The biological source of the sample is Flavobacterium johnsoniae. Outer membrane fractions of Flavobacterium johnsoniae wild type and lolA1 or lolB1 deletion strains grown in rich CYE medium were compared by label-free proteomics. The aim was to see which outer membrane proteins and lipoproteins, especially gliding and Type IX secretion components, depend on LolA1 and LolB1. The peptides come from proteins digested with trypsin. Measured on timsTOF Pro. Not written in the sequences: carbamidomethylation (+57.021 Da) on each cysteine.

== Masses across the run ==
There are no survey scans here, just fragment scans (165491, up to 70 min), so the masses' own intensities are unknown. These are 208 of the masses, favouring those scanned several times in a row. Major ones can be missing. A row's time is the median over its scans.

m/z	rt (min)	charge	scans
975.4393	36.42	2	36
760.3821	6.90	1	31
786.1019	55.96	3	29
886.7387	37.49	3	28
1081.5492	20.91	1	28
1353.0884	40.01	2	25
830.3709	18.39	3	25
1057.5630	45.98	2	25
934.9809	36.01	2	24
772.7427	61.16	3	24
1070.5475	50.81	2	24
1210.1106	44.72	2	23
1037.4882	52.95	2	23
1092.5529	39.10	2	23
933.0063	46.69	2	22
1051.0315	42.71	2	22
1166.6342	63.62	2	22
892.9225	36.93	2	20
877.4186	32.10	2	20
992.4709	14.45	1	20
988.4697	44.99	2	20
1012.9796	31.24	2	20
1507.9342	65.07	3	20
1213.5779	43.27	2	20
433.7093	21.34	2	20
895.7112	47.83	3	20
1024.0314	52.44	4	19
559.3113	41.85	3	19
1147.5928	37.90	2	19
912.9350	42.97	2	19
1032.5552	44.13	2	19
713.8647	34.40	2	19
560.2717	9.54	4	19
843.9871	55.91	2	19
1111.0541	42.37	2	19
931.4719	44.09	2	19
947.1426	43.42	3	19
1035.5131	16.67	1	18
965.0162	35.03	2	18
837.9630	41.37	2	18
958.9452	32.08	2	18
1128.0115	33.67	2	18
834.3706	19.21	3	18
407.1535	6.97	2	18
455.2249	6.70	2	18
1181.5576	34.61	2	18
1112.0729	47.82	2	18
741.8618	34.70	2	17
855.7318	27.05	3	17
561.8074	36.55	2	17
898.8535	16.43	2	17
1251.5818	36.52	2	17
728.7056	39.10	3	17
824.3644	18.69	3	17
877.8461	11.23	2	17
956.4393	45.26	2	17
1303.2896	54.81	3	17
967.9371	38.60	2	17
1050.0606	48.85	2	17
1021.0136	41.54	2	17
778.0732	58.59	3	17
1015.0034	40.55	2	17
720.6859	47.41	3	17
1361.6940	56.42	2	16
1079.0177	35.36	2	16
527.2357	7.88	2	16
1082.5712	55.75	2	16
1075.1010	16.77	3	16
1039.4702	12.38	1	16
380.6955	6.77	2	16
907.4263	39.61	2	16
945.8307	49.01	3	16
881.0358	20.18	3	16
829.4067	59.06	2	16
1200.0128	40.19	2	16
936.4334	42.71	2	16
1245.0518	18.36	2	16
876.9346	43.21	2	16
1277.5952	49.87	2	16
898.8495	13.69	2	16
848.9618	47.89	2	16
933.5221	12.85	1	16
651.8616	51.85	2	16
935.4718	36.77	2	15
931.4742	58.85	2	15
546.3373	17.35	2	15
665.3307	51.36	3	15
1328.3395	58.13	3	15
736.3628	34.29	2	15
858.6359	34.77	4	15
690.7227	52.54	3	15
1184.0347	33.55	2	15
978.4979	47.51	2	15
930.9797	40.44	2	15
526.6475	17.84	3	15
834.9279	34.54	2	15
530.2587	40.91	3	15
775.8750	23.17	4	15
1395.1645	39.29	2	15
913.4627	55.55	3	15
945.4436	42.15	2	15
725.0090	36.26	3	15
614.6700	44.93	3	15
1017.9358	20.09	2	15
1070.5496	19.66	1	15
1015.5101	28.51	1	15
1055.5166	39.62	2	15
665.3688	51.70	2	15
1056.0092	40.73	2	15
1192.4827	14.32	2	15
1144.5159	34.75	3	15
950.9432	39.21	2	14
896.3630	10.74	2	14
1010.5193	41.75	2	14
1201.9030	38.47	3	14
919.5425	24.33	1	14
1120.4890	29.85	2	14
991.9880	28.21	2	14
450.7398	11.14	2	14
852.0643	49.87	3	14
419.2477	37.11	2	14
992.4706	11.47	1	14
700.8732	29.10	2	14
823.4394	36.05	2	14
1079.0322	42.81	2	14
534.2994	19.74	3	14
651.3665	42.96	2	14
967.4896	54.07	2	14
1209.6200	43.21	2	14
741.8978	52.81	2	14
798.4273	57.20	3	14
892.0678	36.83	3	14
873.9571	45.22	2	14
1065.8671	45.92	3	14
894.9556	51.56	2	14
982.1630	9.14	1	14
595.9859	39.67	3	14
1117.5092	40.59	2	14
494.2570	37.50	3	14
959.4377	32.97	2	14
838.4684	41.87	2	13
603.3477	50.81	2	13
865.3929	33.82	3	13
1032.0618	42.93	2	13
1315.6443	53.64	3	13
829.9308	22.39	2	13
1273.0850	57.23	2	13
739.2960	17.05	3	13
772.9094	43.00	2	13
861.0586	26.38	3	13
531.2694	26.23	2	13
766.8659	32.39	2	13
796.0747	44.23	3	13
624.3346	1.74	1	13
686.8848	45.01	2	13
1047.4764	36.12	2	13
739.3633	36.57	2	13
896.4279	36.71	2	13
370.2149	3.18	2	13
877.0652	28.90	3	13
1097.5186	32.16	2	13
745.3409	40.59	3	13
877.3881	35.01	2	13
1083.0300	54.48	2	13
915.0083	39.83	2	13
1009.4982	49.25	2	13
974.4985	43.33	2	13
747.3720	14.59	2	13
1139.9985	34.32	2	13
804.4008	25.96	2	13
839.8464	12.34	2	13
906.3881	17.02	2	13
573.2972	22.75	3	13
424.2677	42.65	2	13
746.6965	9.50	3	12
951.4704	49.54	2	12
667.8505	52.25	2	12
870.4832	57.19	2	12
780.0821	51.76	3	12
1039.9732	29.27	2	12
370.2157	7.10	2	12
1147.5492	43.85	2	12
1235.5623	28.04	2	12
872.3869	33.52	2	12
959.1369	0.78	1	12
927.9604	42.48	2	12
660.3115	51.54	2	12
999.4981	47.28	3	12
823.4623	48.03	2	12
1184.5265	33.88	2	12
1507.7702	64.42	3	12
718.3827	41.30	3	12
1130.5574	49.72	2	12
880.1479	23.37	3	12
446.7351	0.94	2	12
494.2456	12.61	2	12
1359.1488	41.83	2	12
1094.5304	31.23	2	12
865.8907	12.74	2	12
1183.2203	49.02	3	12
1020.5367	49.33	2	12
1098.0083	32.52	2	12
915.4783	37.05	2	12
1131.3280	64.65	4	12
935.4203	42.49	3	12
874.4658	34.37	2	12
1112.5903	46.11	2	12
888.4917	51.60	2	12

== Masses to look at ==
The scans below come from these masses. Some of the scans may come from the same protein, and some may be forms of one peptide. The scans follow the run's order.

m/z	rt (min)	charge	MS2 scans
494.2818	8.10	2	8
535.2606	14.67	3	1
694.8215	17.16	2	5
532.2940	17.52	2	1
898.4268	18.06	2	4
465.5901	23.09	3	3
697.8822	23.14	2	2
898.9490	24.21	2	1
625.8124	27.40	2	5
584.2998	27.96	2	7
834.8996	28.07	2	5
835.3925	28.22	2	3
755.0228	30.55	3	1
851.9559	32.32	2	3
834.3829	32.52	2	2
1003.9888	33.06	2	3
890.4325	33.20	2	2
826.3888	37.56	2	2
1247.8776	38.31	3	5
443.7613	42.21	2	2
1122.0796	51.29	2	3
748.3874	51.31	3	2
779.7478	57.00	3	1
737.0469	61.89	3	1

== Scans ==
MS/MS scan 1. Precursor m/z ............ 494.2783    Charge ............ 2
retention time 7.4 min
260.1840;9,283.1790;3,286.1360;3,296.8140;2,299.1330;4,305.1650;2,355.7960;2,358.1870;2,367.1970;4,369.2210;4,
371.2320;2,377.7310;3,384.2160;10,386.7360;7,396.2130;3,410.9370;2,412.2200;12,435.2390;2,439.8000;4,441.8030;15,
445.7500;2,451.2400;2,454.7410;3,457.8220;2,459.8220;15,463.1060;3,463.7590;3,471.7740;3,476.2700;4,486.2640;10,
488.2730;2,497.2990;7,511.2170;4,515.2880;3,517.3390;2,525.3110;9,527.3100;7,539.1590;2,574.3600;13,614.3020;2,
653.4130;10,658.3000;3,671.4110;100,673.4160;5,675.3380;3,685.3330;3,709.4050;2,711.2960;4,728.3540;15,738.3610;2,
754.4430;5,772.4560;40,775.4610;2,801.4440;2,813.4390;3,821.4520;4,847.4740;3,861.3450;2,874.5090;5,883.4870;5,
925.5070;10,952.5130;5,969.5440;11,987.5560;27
Hits:
  NTTPGKEIK (99%)
Source protein: DUF4369 domain-containing protein (SAMN05444388_107100, A0A1M5QN41)
What each peak is: 517.34 [y4], 574.36 [y5], 671.41 [y6], 772.46 [y7], 386.74 [y7^2], 728.35 [b7], 371.23 [y3-H2O], 653.41 [y6-H2O], 754.44 [y7-H2O], 377.73 [y7-H2O^2], 299.13 [b3-H2O], 412.22 [b8-H2O^2], 987.56 [p], 283.18 [int(PGK)]

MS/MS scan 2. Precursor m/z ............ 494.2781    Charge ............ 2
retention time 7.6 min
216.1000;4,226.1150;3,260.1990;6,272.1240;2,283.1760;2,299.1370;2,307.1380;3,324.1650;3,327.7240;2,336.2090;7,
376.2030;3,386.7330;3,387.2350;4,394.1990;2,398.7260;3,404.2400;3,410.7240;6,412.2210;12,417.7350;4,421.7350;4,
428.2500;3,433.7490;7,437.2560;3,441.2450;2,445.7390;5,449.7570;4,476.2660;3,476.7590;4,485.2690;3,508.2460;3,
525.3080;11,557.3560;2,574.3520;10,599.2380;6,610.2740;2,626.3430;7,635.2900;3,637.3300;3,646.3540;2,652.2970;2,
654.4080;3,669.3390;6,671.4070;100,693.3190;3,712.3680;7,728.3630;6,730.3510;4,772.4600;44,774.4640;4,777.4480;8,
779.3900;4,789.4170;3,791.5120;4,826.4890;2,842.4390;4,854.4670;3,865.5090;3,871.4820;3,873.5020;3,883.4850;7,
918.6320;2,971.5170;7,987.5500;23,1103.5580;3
Same precursor as scan 1 and at about the same time. Recurring here: that scan's b7, y5, y6, y7 and y7^2.
Hits:
  NTTPGKEIK (99%)
Source protein: DUF4369 domain-containing protein (SAMN05444388_107100, A0A1M5QN41)
What each peak is: 260.20 [y2], 574.35 [y5], 671.41 [y6], 336.21 [y6^2], 772.46 [y7], 386.73 [y7^2], 873.50 [y8], 437.26 [y8^2], 216.10 [b2], 728.36 [b7], 428.25 [y8-H2O^2], 299.14 [b3-H2O], 412.22 [b8-H2O^2], 485.27 [p-H2O^2], 987.55 [p], 283.18 [int(PGK)], 525.31 [int(PGKEI)]

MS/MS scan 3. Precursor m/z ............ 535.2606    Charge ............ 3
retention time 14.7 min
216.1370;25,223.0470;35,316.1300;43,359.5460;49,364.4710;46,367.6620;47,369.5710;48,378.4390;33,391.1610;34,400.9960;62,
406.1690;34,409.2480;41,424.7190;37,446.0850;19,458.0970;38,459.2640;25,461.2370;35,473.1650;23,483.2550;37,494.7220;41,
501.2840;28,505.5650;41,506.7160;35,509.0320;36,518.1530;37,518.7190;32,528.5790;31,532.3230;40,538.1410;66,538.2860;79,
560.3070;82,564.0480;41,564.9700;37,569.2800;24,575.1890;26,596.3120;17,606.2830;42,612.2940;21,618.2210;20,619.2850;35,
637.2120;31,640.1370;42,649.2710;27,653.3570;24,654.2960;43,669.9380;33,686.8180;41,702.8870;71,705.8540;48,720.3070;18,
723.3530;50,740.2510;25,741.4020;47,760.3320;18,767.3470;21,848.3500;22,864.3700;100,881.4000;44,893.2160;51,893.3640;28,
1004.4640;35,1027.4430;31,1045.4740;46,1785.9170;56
Hits:
  SKVSGTYNNDEYVK (99%)
Source protein: DUF4369 domain-containing protein (SAMN05444388_107100, A0A1M5QN41)
What each peak is: 409.25 [y3], 538.29 [y4], 767.35 [y6], 881.40 [y7], 216.14 [b2], 459.26 [b5], 560.31 [b6], 723.35 [b7], 864.37 [y7-NH3], 1027.44 [y8-NH3], 473.17 [int(NNDE)]

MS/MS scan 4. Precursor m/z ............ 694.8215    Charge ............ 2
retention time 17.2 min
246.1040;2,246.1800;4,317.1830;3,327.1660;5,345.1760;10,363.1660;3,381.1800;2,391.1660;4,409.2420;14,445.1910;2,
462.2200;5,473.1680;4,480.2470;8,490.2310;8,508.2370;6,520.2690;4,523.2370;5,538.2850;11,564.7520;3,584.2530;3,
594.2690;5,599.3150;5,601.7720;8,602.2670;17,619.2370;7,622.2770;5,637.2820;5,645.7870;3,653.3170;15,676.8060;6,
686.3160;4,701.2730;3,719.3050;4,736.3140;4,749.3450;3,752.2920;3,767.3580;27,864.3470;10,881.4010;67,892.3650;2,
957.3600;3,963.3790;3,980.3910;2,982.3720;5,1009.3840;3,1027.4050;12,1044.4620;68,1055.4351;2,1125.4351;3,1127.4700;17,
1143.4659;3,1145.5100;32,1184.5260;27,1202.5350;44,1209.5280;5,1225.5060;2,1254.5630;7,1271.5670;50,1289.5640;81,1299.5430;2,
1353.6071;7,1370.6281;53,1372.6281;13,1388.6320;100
Against scan 3, the neutral mass is about 215.13 Da lighter. Shared peaks include that scan's y3, y4, y6 and y7. Moved by the same mass: scan 3's b6 to 345.18 (b4 here).
Hits:
  VSGTYNNDEYVK (99%)
Source protein: DUF4369 domain-containing protein (SAMN05444388_107100, A0A1M5QN41)
What each peak is: 246.18 [y2], 409.24 [y3], 538.29 [y4], 653.32 [y5], 767.36 [y6], 881.40 [y7], 1044.46 [y8], 1145.51 [y9], 1202.54 [y10], 601.77 [y10^2], 1289.56 [y11], 345.18 [b4], 508.24 [b5], 622.28 [b6], 736.31 [b7], 980.39 [b9], 1143.47 [b10], 520.27 [y4-H2O], 749.35 [y6-H2O], 564.75 [y9-NH3^2], 1184.53 [y10-H2O], 1271.57 [y11-H2O], 327.17 [b4-H2O], 490.23 [b5-H2O], 719.31 [b7-NH3], 963.38 [b9-NH3], 1125.44 [b10-H2O], 1225.51 [b11-NH3], 317.18 [a4], 480.25 [a5], 686.32 [p-NH3^2], 1388.63 [p]

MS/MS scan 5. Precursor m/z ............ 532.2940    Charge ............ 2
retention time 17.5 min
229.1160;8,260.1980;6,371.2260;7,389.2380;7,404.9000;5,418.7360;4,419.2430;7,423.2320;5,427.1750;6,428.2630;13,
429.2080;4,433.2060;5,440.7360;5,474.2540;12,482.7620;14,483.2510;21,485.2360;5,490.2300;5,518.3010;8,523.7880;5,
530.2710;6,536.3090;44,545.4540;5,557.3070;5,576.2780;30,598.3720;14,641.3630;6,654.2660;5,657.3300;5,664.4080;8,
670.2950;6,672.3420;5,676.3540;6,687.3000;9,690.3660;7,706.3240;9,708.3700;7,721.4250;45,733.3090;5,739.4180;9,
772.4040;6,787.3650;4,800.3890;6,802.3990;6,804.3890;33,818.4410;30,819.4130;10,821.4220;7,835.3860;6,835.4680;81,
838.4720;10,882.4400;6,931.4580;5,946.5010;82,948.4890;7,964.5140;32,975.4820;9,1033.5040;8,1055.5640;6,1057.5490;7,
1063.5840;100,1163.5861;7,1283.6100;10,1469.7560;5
Hits:
  VENGKFEIK (99%)
Source protein: DUF4369 domain-containing protein (SAMN05444388_107100, A0A1M5QN41)
What each peak is: 260.20 [y2], 389.24 [y3], 536.31 [y4], 664.41 [y5], 721.43 [y6], 835.47 [y7], 964.51 [y8], 482.76 [y8^2], 229.12 [b2], 804.39 [b7], 371.23 [y3-H2O], 518.30 [y4-H2O], 818.44 [y7-NH3], 946.50 [y8-H2O], 474.25 [y8-NH3^2], 657.33 [b6-H2O], 787.37 [b7-NH3], 523.79 [p-NH3^2], 1063.58 [p], 429.21 [int(ENGK)]

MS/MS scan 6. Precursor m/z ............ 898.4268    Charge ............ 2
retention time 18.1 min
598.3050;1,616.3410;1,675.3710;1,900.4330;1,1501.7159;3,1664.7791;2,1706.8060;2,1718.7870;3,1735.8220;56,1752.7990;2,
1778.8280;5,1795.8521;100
Hits:
  [Gln->pyro-Glu]-QYM[Oxidation]EIQTEVQANSKK (60%)
Source protein: DUF4369 domain-containing protein (SAMN05444388_107100, A0A1M5QN41), if the peptide is right
What each peak is: 675.37 [y6], 1795.85 [p]

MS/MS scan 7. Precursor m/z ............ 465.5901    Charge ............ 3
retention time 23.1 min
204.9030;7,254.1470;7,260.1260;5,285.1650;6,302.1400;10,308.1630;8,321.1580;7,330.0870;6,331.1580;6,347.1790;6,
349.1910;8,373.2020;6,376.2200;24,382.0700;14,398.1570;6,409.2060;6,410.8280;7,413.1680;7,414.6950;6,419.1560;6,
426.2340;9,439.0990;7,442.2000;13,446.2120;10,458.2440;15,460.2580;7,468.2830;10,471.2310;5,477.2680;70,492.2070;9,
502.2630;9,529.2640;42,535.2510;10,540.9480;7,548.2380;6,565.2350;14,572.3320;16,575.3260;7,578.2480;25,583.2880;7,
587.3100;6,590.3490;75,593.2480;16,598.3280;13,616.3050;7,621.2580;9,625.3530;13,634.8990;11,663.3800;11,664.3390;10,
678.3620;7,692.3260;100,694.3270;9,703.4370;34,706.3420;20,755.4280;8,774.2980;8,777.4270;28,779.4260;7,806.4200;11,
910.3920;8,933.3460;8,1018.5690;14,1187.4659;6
Hits:
  VKDGEYLITGTAK (90%)
Source protein: DUF4369 domain-containing protein (SAMN05444388_107100, A0A1M5QN41)
What each peak is: 376.22 [y4], 477.27 [y5], 590.35 [y6], 703.44 [y7], 529.26 [b5], 692.33 [b6], 260.13 [int(TGT)]

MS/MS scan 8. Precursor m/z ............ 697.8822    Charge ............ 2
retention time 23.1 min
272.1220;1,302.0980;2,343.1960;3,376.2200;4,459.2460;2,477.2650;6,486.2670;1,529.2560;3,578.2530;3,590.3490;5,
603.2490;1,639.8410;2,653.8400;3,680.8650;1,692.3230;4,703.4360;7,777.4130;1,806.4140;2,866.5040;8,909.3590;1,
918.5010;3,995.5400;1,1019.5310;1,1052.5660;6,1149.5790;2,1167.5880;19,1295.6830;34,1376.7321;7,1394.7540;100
Same neutral mass as scan 7, in a different charge state and at about the same time. The peaks in common include that scan's b5, b6, y4, y5, y6 and y7.
Hits:
  VKDGEYLITGTAK (99%)
Source protein: DUF4369 domain-containing protein (SAMN05444388_107100, A0A1M5QN41)
What each peak is: 376.22 [y4], 477.27 [y5], 590.35 [y6], 703.44 [y7], 866.50 [y8], 995.54 [y9], 1052.57 [y10], 1167.59 [y11], 1295.68 [y12], 343.20 [b3], 529.26 [b5], 692.32 [b6], 918.50 [b8], 1019.53 [b9], 1149.58 [y11-H2O], 639.84 [y12-NH3^2], 1394.75 [p], 302.10 [int(DGE)]

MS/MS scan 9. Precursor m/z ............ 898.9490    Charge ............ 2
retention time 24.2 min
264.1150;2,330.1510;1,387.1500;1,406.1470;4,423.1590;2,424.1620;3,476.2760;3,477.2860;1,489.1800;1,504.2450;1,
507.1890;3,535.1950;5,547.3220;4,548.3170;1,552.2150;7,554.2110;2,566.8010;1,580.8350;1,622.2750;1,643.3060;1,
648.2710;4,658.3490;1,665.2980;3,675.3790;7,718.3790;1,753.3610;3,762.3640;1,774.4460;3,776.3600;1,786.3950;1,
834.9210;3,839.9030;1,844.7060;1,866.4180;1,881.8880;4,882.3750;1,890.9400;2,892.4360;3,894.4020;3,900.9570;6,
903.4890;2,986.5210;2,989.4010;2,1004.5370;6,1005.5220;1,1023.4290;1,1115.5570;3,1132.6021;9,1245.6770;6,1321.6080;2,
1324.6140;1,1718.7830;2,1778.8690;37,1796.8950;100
Hits:
  QYMEIQTEVQANSKK (99%)
Source protein: DUF4369 domain-containing protein (SAMN05444388_107100, A0A1M5QN41)
What each peak is: 547.32 [y5], 675.38 [y6], 774.45 [y7], 903.49 [y8], 1004.54 [y9], 1132.60 [y10], 566.80 [y10^2], 1245.68 [y11], 834.92 [y14^2], 552.22 [b4], 665.30 [b5], 894.40 [b7], 1321.61 [b11], 658.35 [y6-NH3], 986.52 [y9-H2O], 1115.56 [y10-NH3], 406.15 [b3-NH3], 648.27 [b5-NH3], 1796.90 [p]

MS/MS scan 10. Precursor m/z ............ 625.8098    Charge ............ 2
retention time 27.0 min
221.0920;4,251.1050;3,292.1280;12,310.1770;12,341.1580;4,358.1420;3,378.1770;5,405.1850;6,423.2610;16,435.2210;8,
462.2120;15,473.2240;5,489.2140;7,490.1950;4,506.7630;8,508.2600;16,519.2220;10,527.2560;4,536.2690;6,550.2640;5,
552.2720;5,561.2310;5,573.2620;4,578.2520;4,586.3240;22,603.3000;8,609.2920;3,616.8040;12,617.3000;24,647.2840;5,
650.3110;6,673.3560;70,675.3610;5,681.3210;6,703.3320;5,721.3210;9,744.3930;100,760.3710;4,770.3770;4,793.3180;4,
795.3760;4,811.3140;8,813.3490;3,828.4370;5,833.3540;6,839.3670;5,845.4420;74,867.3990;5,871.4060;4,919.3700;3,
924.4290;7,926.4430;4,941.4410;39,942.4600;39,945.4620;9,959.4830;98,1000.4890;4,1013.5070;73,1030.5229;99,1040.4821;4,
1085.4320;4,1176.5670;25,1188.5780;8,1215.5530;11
Hits: no peptide assigned

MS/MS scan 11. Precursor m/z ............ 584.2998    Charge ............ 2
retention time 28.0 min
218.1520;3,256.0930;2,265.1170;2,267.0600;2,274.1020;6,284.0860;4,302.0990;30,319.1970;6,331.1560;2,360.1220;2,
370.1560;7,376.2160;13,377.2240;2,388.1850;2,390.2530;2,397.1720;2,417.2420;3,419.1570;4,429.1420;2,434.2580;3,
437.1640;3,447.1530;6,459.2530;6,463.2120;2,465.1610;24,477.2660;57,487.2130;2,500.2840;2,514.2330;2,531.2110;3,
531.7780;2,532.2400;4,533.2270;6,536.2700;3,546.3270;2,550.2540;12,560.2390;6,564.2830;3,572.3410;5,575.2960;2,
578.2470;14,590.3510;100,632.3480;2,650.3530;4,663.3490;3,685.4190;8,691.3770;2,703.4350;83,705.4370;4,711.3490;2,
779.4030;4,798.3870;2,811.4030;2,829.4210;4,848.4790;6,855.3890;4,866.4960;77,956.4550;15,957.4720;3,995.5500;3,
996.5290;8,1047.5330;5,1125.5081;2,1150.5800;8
Relative to scan 7, this peptide measures about 227.16 Da lighter. The peaks in common include scan 7's y4, y5, y6 and y7. Shifted by that mass: scan 7's b5 to 302.10 (b3 here), b6 to 465.16 (b4 here).
Hits:
  DGEYLITGTAK (99%)
Source protein: DUF4369 domain-containing protein (SAMN05444388_107100, A0A1M5QN41)
What each peak is: 218.15 [y2], 319.20 [y3], 376.22 [y4], 477.27 [y5], 590.35 [y6], 703.44 [y7], 866.50 [y8], 995.55 [y9], 302.10 [b3], 465.16 [b4], 578.25 [b5], 459.25 [y5-H2O], 572.34 [y6-H2O], 685.42 [y7-H2O], 848.48 [y8-H2O], 284.09 [b3-H2O], 447.15 [b4-H2O], 560.24 [b5-H2O], 274.10 [a3], 437.16 [a4], 550.25 [a5], 575.30 [p-H2O^2]

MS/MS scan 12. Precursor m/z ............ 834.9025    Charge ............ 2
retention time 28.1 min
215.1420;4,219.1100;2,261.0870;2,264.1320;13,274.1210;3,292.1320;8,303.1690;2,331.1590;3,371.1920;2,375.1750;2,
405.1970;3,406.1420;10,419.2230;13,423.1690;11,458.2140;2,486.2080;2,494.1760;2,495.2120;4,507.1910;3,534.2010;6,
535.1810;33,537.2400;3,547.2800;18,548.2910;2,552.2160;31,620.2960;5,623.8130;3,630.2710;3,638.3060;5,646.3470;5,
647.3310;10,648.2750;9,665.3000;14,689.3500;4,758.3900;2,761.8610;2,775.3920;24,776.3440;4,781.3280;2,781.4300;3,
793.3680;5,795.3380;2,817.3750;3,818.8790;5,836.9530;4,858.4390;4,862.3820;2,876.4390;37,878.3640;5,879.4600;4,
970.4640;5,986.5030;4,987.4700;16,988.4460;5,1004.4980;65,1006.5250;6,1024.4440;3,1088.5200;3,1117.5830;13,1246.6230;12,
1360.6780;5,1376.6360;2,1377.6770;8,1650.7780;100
Compared with scan 9, the neutral mass is about 128.09 Da lighter. Shared peaks include that scan's b4 and b5. Moved by the same mass: that scan's y5 to 419.22 (y4 here), y6 to 547.28 (y5 here), y7 to 646.35 (y6 here), y8 to 775.39 (y7 here), y9 to 876.44 (y8 here).
Hits:
  QYMEIQTEVQANSK (99%)
Source protein: DUF4369 domain-containing protein (SAMN05444388_107100, A0A1M5QN41)
What each peak is: 419.22 [y4], 547.28 [y5], 646.35 [y6], 775.39 [y7], 876.44 [y8], 1004.50 [y9], 1117.58 [y10], 1246.62 [y11], 623.81 [y11^2], 1377.68 [y12], 689.35 [y12^2], 292.13 [b2], 423.17 [b3], 552.22 [b4], 665.30 [b5], 793.37 [b6], 331.16 [y3-NH3], 858.44 [y8-H2O], 986.50 [y9-H2O], 987.47 [y9-NH3], 761.86 [y13-H2O^2], 274.12 [b2-H2O], 406.14 [b3-NH3], 534.20 [b4-H2O], 535.18 [b4-NH3], 648.28 [b5-NH3], 264.13 [a2], 371.19 [int(EIQ)], 537.24 [int(YMEI)]

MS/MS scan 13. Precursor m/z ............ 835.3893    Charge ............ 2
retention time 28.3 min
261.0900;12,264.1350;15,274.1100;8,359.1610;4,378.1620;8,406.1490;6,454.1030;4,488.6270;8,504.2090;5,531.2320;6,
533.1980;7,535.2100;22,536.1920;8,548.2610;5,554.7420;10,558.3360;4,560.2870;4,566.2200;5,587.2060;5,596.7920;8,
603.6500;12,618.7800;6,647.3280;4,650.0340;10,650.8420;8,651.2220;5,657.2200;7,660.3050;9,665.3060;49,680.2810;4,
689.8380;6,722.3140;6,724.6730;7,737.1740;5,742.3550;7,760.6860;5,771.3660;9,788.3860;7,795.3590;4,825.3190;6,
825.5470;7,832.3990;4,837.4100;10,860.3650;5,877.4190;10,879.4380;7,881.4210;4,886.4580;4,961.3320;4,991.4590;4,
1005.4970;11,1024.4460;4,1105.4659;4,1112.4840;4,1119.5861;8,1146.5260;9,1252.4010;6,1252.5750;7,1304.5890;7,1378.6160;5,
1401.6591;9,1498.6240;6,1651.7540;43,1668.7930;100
Hits: no peptide assigned

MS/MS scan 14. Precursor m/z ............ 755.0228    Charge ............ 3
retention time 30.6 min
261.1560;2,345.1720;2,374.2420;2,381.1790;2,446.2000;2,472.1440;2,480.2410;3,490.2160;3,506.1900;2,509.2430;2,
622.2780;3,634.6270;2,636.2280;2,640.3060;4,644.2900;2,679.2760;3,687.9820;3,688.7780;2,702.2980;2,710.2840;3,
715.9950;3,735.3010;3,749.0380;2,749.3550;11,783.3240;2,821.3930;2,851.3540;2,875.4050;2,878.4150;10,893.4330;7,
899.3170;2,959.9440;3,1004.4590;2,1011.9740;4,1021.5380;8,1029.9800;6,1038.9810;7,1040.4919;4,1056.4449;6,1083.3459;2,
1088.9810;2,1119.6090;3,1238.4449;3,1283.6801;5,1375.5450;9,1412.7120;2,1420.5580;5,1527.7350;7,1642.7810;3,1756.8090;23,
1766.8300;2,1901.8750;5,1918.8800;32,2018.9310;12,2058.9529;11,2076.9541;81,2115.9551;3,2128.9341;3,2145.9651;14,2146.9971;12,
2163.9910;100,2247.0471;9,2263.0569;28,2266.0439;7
Relative to scan 4, the neutral mass is about 874.42 Da heavier. The peaks in common include that scan's b4 and b6. Moved by the same mass: scan 4's y3 to 1283.68 (y10 here), y4 to 1412.71 (y11 here), y5 to 1527.74 (y12 here), y8 to 1918.88 (y15 here), y10 to 2076.95 (y17 here).
Hits:
  VSGTYNNDEYVKFNEELNK (99%)
Source protein: DUF4369 domain-containing protein (SAMN05444388_107100, A0A1M5QN41)
What each peak is: 261.16 [y2], 374.24 [y3], 893.43 [y7], 1021.54 [y8], 1283.68 [y10], 1412.71 [y11], 1527.74 [y12], 821.39 [y13^2], 878.42 [y14^2], 1918.88 [y15], 959.94 [y15^2], 2076.95 [y17], 1038.98 [y17^2], 2163.99 [y18], 345.17 [b4], 622.28 [b6], 851.35 [b8], 1901.88 [y15-NH3], 2058.95 [y17-H2O], 1029.98 [y17-H2O^2], 2145.97 [y18-H2O], 749.36 [p-NH3^3], 2263.06 [p]

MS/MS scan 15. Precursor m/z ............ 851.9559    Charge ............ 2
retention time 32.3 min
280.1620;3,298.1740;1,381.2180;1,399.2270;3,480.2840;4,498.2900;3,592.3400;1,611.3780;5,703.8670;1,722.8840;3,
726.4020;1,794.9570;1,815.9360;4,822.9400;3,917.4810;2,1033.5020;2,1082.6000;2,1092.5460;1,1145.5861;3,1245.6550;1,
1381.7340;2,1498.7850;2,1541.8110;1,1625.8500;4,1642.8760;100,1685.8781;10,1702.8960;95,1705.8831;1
Hits: unassigned

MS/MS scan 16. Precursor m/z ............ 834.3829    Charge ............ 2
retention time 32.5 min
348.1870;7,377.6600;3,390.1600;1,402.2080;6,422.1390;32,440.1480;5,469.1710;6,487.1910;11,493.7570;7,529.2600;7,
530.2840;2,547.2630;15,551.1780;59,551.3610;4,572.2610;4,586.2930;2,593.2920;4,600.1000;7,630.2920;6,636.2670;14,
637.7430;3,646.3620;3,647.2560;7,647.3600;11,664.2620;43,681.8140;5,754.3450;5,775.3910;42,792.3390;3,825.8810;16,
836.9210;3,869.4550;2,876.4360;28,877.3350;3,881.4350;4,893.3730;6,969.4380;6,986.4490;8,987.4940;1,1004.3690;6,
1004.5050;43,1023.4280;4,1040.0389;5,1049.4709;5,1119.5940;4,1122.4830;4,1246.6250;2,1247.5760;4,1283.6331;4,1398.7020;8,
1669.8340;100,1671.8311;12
Against scan 12, this peptide measures about 1.04 Da lighter. The peaks in common include scan 12's y6, y7, y8, y9 and y11. Shifted by that mass: scan 12's b3 to 422.14, b4 to 551.18, b5 to 664.26, b6 to 792.34.
Hits:
  [Gln->pyro-Glu]-QYM[Oxidation]EIQTEVQANSK (99%)
Source protein: DUF4369 domain-containing protein (SAMN05444388_107100, A0A1M5QN41)
What each peak is: 348.19 [y3], 646.36 [y6], 775.39 [y7], 876.44 [y8], 1004.51 [y9], 1246.63 [y11], 422.14 [b3], 551.18 [b4], 664.26 [b5], 792.34 [b6], 893.37 [b7], 493.76 [y9-H2O^2], 636.27 [a5], 825.88 [p-NH3^2], 440.15 [int(YM[Oxidation]E)]

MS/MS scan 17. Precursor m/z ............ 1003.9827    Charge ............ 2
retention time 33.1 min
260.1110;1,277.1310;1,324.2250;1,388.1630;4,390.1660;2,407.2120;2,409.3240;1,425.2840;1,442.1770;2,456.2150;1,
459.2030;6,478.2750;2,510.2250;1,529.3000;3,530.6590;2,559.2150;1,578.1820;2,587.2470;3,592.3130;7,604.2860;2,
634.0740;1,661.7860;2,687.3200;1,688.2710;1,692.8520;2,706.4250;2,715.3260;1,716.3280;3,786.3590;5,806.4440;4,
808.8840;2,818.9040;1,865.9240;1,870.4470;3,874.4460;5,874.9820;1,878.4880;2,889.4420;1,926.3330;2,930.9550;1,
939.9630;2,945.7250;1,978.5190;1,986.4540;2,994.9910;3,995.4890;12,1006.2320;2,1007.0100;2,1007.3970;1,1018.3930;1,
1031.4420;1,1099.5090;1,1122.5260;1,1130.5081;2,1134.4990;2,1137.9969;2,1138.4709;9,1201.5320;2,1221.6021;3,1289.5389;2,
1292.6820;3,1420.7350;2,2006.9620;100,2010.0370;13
Hits:
  MQQAQQAQDTATINSLMK (99%)
Source protein: DUF4369 domain-containing protein (SAMN05444388_107100, A0A1M5QN41)
What each peak is: 478.28 [y4], 592.31 [y5], 806.44 [y7], 978.52 [y9], 1221.60 [y11], 1420.74 [y13], 874.45 [y16^2], 260.11 [b2], 388.16 [b3], 459.20 [b4], 715.33 [b6], 786.36 [b7], 1130.51 [b10], 1201.53 [b11], 865.92 [y16-NH3^2], 442.18 [b4-NH3], 994.99 [p-H2O^2], 995.49 [p-NH3^2], 2006.96 [p]

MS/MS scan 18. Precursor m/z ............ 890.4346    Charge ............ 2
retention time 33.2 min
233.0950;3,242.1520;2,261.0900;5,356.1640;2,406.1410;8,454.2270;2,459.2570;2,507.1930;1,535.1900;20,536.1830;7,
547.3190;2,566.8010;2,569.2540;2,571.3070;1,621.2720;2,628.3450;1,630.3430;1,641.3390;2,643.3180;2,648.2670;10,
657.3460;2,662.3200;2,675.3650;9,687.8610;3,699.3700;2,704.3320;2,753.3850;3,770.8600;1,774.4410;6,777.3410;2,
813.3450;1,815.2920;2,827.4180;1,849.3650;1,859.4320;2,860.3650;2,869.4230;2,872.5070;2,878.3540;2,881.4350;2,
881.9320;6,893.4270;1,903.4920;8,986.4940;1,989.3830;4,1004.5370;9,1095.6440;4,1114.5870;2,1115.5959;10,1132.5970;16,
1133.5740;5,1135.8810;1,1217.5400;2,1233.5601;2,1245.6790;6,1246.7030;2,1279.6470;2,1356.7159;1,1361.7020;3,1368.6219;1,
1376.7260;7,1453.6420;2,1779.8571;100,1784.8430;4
Compared with scan 9, the neutral mass is about 17.03 Da lighter. Shared peaks include that scan's y5, y6, y7, y8, y9, y10, y10^2 and y11. Moved by the same mass: scan 9's b4 to 535.19, b5 to 648.27.
Hits:
  [Gln->pyro-Glu]-QYMEIQTEVQANSKK (99%)
Source protein: DUF4369 domain-containing protein (SAMN05444388_107100, A0A1M5QN41)
What each peak is: 547.32 [y5], 675.37 [y6], 774.44 [y7], 903.49 [y8], 1004.54 [y9], 1132.60 [y10], 566.80 [y10^2], 1245.68 [y11], 687.86 [y12^2], 753.39 [y13^2], 406.14 [b3], 535.19 [b4], 648.27 [b5], 1233.56 [b10], 459.26 [y4-NH3], 1114.59 [y10-H2O], 1356.72 [y12-H2O], 860.37 [b7-NH3], 989.38 [b8-NH3], 507.19 [a4], 881.44 [p-H2O^2], 881.93 [p-NH3^2], 1779.86 [p]

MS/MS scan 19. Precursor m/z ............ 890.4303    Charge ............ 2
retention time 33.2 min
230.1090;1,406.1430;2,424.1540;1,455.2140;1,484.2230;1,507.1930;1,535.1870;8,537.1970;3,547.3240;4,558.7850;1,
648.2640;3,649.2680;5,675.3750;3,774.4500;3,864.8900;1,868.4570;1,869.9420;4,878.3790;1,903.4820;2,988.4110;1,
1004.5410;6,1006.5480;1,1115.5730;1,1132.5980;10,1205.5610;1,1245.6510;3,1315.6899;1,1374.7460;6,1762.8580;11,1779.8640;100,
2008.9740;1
The same precursor as scan 18 and at about the same time. Shared peaks include scan 18's b4, b5, y5, y6, y7, y8, y9 and y10.
Hits:
  [Gln->pyro-Glu]-QYMEIQTEVQANSKK (99%)
Source protein: DUF4369 domain-containing protein (SAMN05444388_107100, A0A1M5QN41)
What each peak is: 547.32 [y5], 675.38 [y6], 774.45 [y7], 903.48 [y8], 1004.54 [y9], 1132.60 [y10], 1374.75 [y12], 406.14 [b3], 535.19 [b4], 648.26 [b5], 1115.57 [y10-NH3], 988.41 [b8-H2O], 507.19 [a4], 1779.86 [p], 424.15 [int(YME)]

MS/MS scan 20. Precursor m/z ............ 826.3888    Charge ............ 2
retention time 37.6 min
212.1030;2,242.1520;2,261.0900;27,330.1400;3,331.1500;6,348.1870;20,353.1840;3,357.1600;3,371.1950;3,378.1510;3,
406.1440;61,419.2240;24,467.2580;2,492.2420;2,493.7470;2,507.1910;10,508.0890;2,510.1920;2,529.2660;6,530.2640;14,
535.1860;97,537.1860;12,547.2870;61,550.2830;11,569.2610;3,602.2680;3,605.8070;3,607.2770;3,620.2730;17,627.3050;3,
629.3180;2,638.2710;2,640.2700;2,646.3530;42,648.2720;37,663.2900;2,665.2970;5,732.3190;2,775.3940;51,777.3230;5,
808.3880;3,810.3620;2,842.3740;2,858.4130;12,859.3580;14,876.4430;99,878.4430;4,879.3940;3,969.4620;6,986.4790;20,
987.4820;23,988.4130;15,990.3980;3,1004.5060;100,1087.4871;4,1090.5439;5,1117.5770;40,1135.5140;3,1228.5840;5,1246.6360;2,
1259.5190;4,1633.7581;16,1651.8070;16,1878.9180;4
Relative to scan 16, the neutral mass is about 15.99 Da lighter. The peaks in common include scan 16's y3, y6, y7, y8, y9 and y11. Shifted by that mass: that scan's b3 to 406.14, b4 to 535.19, b5 to 648.27.
Hits:
  [Gln->pyro-Glu]-QYMEIQTEVQANSK (99%)
Source protein: DUF4369 domain-containing protein (SAMN05444388_107100, A0A1M5QN41)
What each peak is: 348.19 [y3], 419.22 [y4], 547.29 [y5], 646.35 [y6], 775.39 [y7], 876.44 [y8], 1004.51 [y9], 1117.58 [y10], 1246.64 [y11], 406.14 [b3], 535.19 [b4], 648.27 [b5], 529.27 [y5-H2O], 530.26 [y5-NH3], 629.32 [y6-NH3], 986.48 [y9-H2O], 987.48 [y9-NH3], 493.75 [y9-H2O^2], 550.28 [y10-H2O^2], 859.36 [b7-H2O], 988.41 [b8-H2O], 1087.49 [b9-H2O], 378.15 [a3], 507.19 [a4], 620.27 [a5], 242.15 [int(IQ)], 261.09 [int(ME)], 353.18 [int(EIQ-H2O)], 371.20 [int(EIQ)]

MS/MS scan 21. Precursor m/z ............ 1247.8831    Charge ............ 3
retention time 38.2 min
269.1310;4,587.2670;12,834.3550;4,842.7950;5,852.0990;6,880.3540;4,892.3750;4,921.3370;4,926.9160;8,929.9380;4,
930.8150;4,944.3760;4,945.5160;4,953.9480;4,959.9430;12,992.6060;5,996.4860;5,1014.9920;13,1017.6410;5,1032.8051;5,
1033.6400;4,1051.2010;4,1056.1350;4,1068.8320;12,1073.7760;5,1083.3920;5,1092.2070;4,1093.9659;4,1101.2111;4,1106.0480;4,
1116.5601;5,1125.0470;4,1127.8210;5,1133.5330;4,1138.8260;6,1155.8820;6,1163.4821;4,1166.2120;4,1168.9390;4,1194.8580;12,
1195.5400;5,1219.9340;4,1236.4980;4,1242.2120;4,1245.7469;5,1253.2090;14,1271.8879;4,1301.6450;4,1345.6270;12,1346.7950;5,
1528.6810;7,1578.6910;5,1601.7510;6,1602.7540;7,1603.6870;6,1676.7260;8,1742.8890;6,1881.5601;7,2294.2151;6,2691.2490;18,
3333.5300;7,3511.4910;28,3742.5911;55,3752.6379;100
Hits: none found

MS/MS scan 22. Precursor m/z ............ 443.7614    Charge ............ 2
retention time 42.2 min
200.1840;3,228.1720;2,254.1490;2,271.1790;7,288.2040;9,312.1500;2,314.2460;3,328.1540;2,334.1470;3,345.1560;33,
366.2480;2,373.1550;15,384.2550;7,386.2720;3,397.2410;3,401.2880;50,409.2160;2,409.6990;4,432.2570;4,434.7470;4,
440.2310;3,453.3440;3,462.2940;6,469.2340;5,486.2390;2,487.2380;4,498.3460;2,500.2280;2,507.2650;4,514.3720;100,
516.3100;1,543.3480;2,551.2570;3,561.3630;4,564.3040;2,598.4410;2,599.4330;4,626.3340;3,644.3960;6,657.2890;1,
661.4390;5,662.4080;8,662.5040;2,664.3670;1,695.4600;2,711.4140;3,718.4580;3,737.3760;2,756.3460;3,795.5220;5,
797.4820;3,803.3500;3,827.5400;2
Hits: unknown

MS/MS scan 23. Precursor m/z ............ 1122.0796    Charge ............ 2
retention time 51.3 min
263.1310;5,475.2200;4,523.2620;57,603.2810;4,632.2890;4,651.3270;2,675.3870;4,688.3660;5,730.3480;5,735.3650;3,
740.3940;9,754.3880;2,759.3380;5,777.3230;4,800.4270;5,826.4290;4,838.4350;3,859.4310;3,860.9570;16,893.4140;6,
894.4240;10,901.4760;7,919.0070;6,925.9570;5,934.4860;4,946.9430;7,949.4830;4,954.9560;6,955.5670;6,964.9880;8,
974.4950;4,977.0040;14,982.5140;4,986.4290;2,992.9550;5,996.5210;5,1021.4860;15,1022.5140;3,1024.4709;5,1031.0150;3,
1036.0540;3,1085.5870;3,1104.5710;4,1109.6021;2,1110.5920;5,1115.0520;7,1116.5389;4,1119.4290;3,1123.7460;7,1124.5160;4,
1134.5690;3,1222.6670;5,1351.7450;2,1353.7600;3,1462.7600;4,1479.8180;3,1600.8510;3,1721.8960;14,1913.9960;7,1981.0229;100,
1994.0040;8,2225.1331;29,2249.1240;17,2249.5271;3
Hits:
  VTEPAFHTLIIQGANQPYPF (85%)
Source protein: DUF4369 domain-containing protein (SAMN05444388_107100, A0A1M5QN41)
What each peak is: 523.26 [y4], 893.41 [y8], 1021.49 [y9], 1134.57 [y10], 1914.00 [y17], 996.52 [b9], 1109.60 [b10], 1222.67 [b11], 860.96 [b16^2], 1981.02 [b18], 982.51 [b18-NH3^2], 1031.02 [b19-NH3^2]

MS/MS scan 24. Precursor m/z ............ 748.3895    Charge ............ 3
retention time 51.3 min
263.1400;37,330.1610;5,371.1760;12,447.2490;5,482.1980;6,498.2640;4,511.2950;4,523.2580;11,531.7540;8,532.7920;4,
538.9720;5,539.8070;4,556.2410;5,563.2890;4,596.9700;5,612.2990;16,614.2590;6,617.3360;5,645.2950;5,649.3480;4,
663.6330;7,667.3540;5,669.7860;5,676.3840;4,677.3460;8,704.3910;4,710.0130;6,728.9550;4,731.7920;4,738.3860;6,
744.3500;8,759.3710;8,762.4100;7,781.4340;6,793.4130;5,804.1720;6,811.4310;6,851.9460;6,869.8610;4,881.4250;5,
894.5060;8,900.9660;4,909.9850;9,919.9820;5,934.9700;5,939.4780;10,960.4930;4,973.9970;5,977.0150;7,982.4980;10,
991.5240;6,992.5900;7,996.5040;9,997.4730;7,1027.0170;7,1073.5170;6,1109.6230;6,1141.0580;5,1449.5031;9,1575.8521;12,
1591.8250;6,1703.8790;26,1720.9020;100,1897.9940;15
Hits:
  VTEPAFHTLIIQGANQPYPF (40%)
Source protein: DUF4369 domain-containing protein (SAMN05444388_107100, A0A1M5QN41), if the peptide is right
What each peak is: 263.14 [y2], 523.26 [y4], 330.16 [b3], 498.26 [b5], 996.50 [b9], 704.39 [b13^2], 1720.90 [b16], 667.35 [b12-NH3^2], 1703.88 [b16-NH3], 851.95 [b16-H2O^2], 900.97 [b17-NH3^2], 982.50 [b18-NH3^2]

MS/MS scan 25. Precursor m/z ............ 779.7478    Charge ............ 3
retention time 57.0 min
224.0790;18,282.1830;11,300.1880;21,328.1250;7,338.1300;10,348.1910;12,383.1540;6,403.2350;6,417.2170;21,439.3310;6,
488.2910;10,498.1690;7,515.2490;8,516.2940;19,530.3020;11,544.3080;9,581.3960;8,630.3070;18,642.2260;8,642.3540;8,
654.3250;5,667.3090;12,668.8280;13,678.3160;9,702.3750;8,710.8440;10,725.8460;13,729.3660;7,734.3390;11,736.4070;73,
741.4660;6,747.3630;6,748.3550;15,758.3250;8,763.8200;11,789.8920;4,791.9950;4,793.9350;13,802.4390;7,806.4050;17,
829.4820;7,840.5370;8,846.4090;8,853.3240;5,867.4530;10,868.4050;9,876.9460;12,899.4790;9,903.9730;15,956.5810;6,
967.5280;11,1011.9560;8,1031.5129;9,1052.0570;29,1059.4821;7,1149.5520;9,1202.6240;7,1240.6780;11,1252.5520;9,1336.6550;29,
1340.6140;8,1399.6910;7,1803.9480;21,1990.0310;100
Hits:
  SFISVLILQGMINDPSTDMKK (90%)
Source protein: DUF4369 domain-containing protein (SAMN05444388_107100, A0A1M5QN41)
What each peak is: 806.41 [y7], 1803.95 [y16], 1990.03 [y18], 1052.06 [y19^2], 348.19 [b3], 417.22 [b4-H2O]

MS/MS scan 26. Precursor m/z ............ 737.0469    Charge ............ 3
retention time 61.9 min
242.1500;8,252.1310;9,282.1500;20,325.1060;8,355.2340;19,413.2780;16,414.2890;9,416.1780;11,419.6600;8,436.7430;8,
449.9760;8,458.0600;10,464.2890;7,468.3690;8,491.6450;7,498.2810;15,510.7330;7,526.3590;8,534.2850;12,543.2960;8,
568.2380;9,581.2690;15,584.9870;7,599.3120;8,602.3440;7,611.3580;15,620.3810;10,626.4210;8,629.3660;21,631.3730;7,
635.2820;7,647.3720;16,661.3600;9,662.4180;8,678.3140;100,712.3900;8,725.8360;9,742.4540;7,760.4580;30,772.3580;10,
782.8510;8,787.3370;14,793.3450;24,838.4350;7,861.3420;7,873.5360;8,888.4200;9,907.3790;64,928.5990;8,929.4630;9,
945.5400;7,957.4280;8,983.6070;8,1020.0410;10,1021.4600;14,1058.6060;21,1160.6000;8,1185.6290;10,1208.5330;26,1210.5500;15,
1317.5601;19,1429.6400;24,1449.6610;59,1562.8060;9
Hits:
  SFISVLILQGMINDPSTDMK (99%)
Source protein: DUF4369 domain-containing protein (SAMN05444388_107100, A0A1M5QN41)
What each peak is: 581.27 [y5], 678.31 [y6], 793.35 [y7], 907.38 [y8], 510.73 [y9^2], 1208.53 [y11], 1449.66 [y13], 838.44 [y15^2], 534.29 [b5], 647.37 [b6], 760.46 [b7], 873.54 [b8], 1058.61 [b10], 629.37 [b6-H2O], 742.45 [b7-H2O], 983.61 [b9-H2O], 242.15 [int(LQ)], 355.23 [int(ILQ)]

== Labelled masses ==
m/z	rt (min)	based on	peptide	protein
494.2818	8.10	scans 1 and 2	NTTPGKEIK	DUF4369 domain-containing protein (A0A1M5QN41)
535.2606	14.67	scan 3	SKVSGTYNNDEYVK	DUF4369 domain-containing protein (A0A1M5QN41)
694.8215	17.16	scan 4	VSGTYNNDEYVK	DUF4369 domain-containing protein (A0A1M5QN41)
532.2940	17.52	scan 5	VENGKFEIK	DUF4369 domain-containing protein (A0A1M5QN41)
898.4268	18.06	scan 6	[Gln->pyro-Glu]-QYM[Oxidation]EIQTEVQANSKK (uncertain)	DUF4369 domain-containing protein (A0A1M5QN41), if the peptide is right
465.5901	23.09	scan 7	VKDGEYLITGTAK	DUF4369 domain-containing protein (A0A1M5QN41)
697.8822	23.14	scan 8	VKDGEYLITGTAK	DUF4369 domain-containing protein (A0A1M5QN41)
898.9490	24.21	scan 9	QYMEIQTEVQANSKK	DUF4369 domain-containing protein (A0A1M5QN41)
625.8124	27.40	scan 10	unknown	-
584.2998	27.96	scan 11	DGEYLITGTAK	DUF4369 domain-containing protein (A0A1M5QN41)
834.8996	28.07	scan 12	QYMEIQTEVQANSK	DUF4369 domain-containing protein (A0A1M5QN41)
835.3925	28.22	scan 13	unknown	-
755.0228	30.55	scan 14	VSGTYNNDEYVKFNEELNK	DUF4369 domain-containing protein (A0A1M5QN41)
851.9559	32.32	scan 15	unknown	-
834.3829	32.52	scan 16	[Gln->pyro-Glu]-QYM[Oxidation]EIQTEVQANSK	DUF4369 domain-containing protein (A0A1M5QN41)
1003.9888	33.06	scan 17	MQQAQQAQDTATINSLMK	DUF4369 domain-containing protein (A0A1M5QN41)
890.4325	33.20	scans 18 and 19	[Gln->pyro-Glu]-QYMEIQTEVQANSKK	DUF4369 domain-containing protein (A0A1M5QN41)
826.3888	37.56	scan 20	[Gln->pyro-Glu]-QYMEIQTEVQANSK	DUF4369 domain-containing protein (A0A1M5QN41)
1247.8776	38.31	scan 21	unknown	-
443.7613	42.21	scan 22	unknown	-
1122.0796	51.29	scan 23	VTEPAFHTLIIQGANQPYPF	DUF4369 domain-containing protein (A0A1M5QN41)
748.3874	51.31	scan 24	VTEPAFHTLIIQGANQPYPF (only a guess)	DUF4369 domain-containing protein (A0A1M5QN41), if the peptide is right
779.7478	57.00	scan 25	SFISVLILQGMINDPSTDMKK	DUF4369 domain-containing protein (A0A1M5QN41)
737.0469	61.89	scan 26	SFISVLILQGMINDPSTDMK	DUF4369 domain-containing protein (A0A1M5QN41)

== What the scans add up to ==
- Scans 1, 2, 3, 4, 5, 7, 8, 9, 11, 12, 14, 16, 17, 18, 19, 20, 23, 25 and 26: 13 peptides of DUF4369 domain-containing protein (SAMN05444388_107100, A0A1M5QN41). These scans cover residues 20-32, 60-68, 71-90, 109-129, 145-177, 189-209 and 223-231 of its 253 residues. Scans 6 and 24 may belong here too.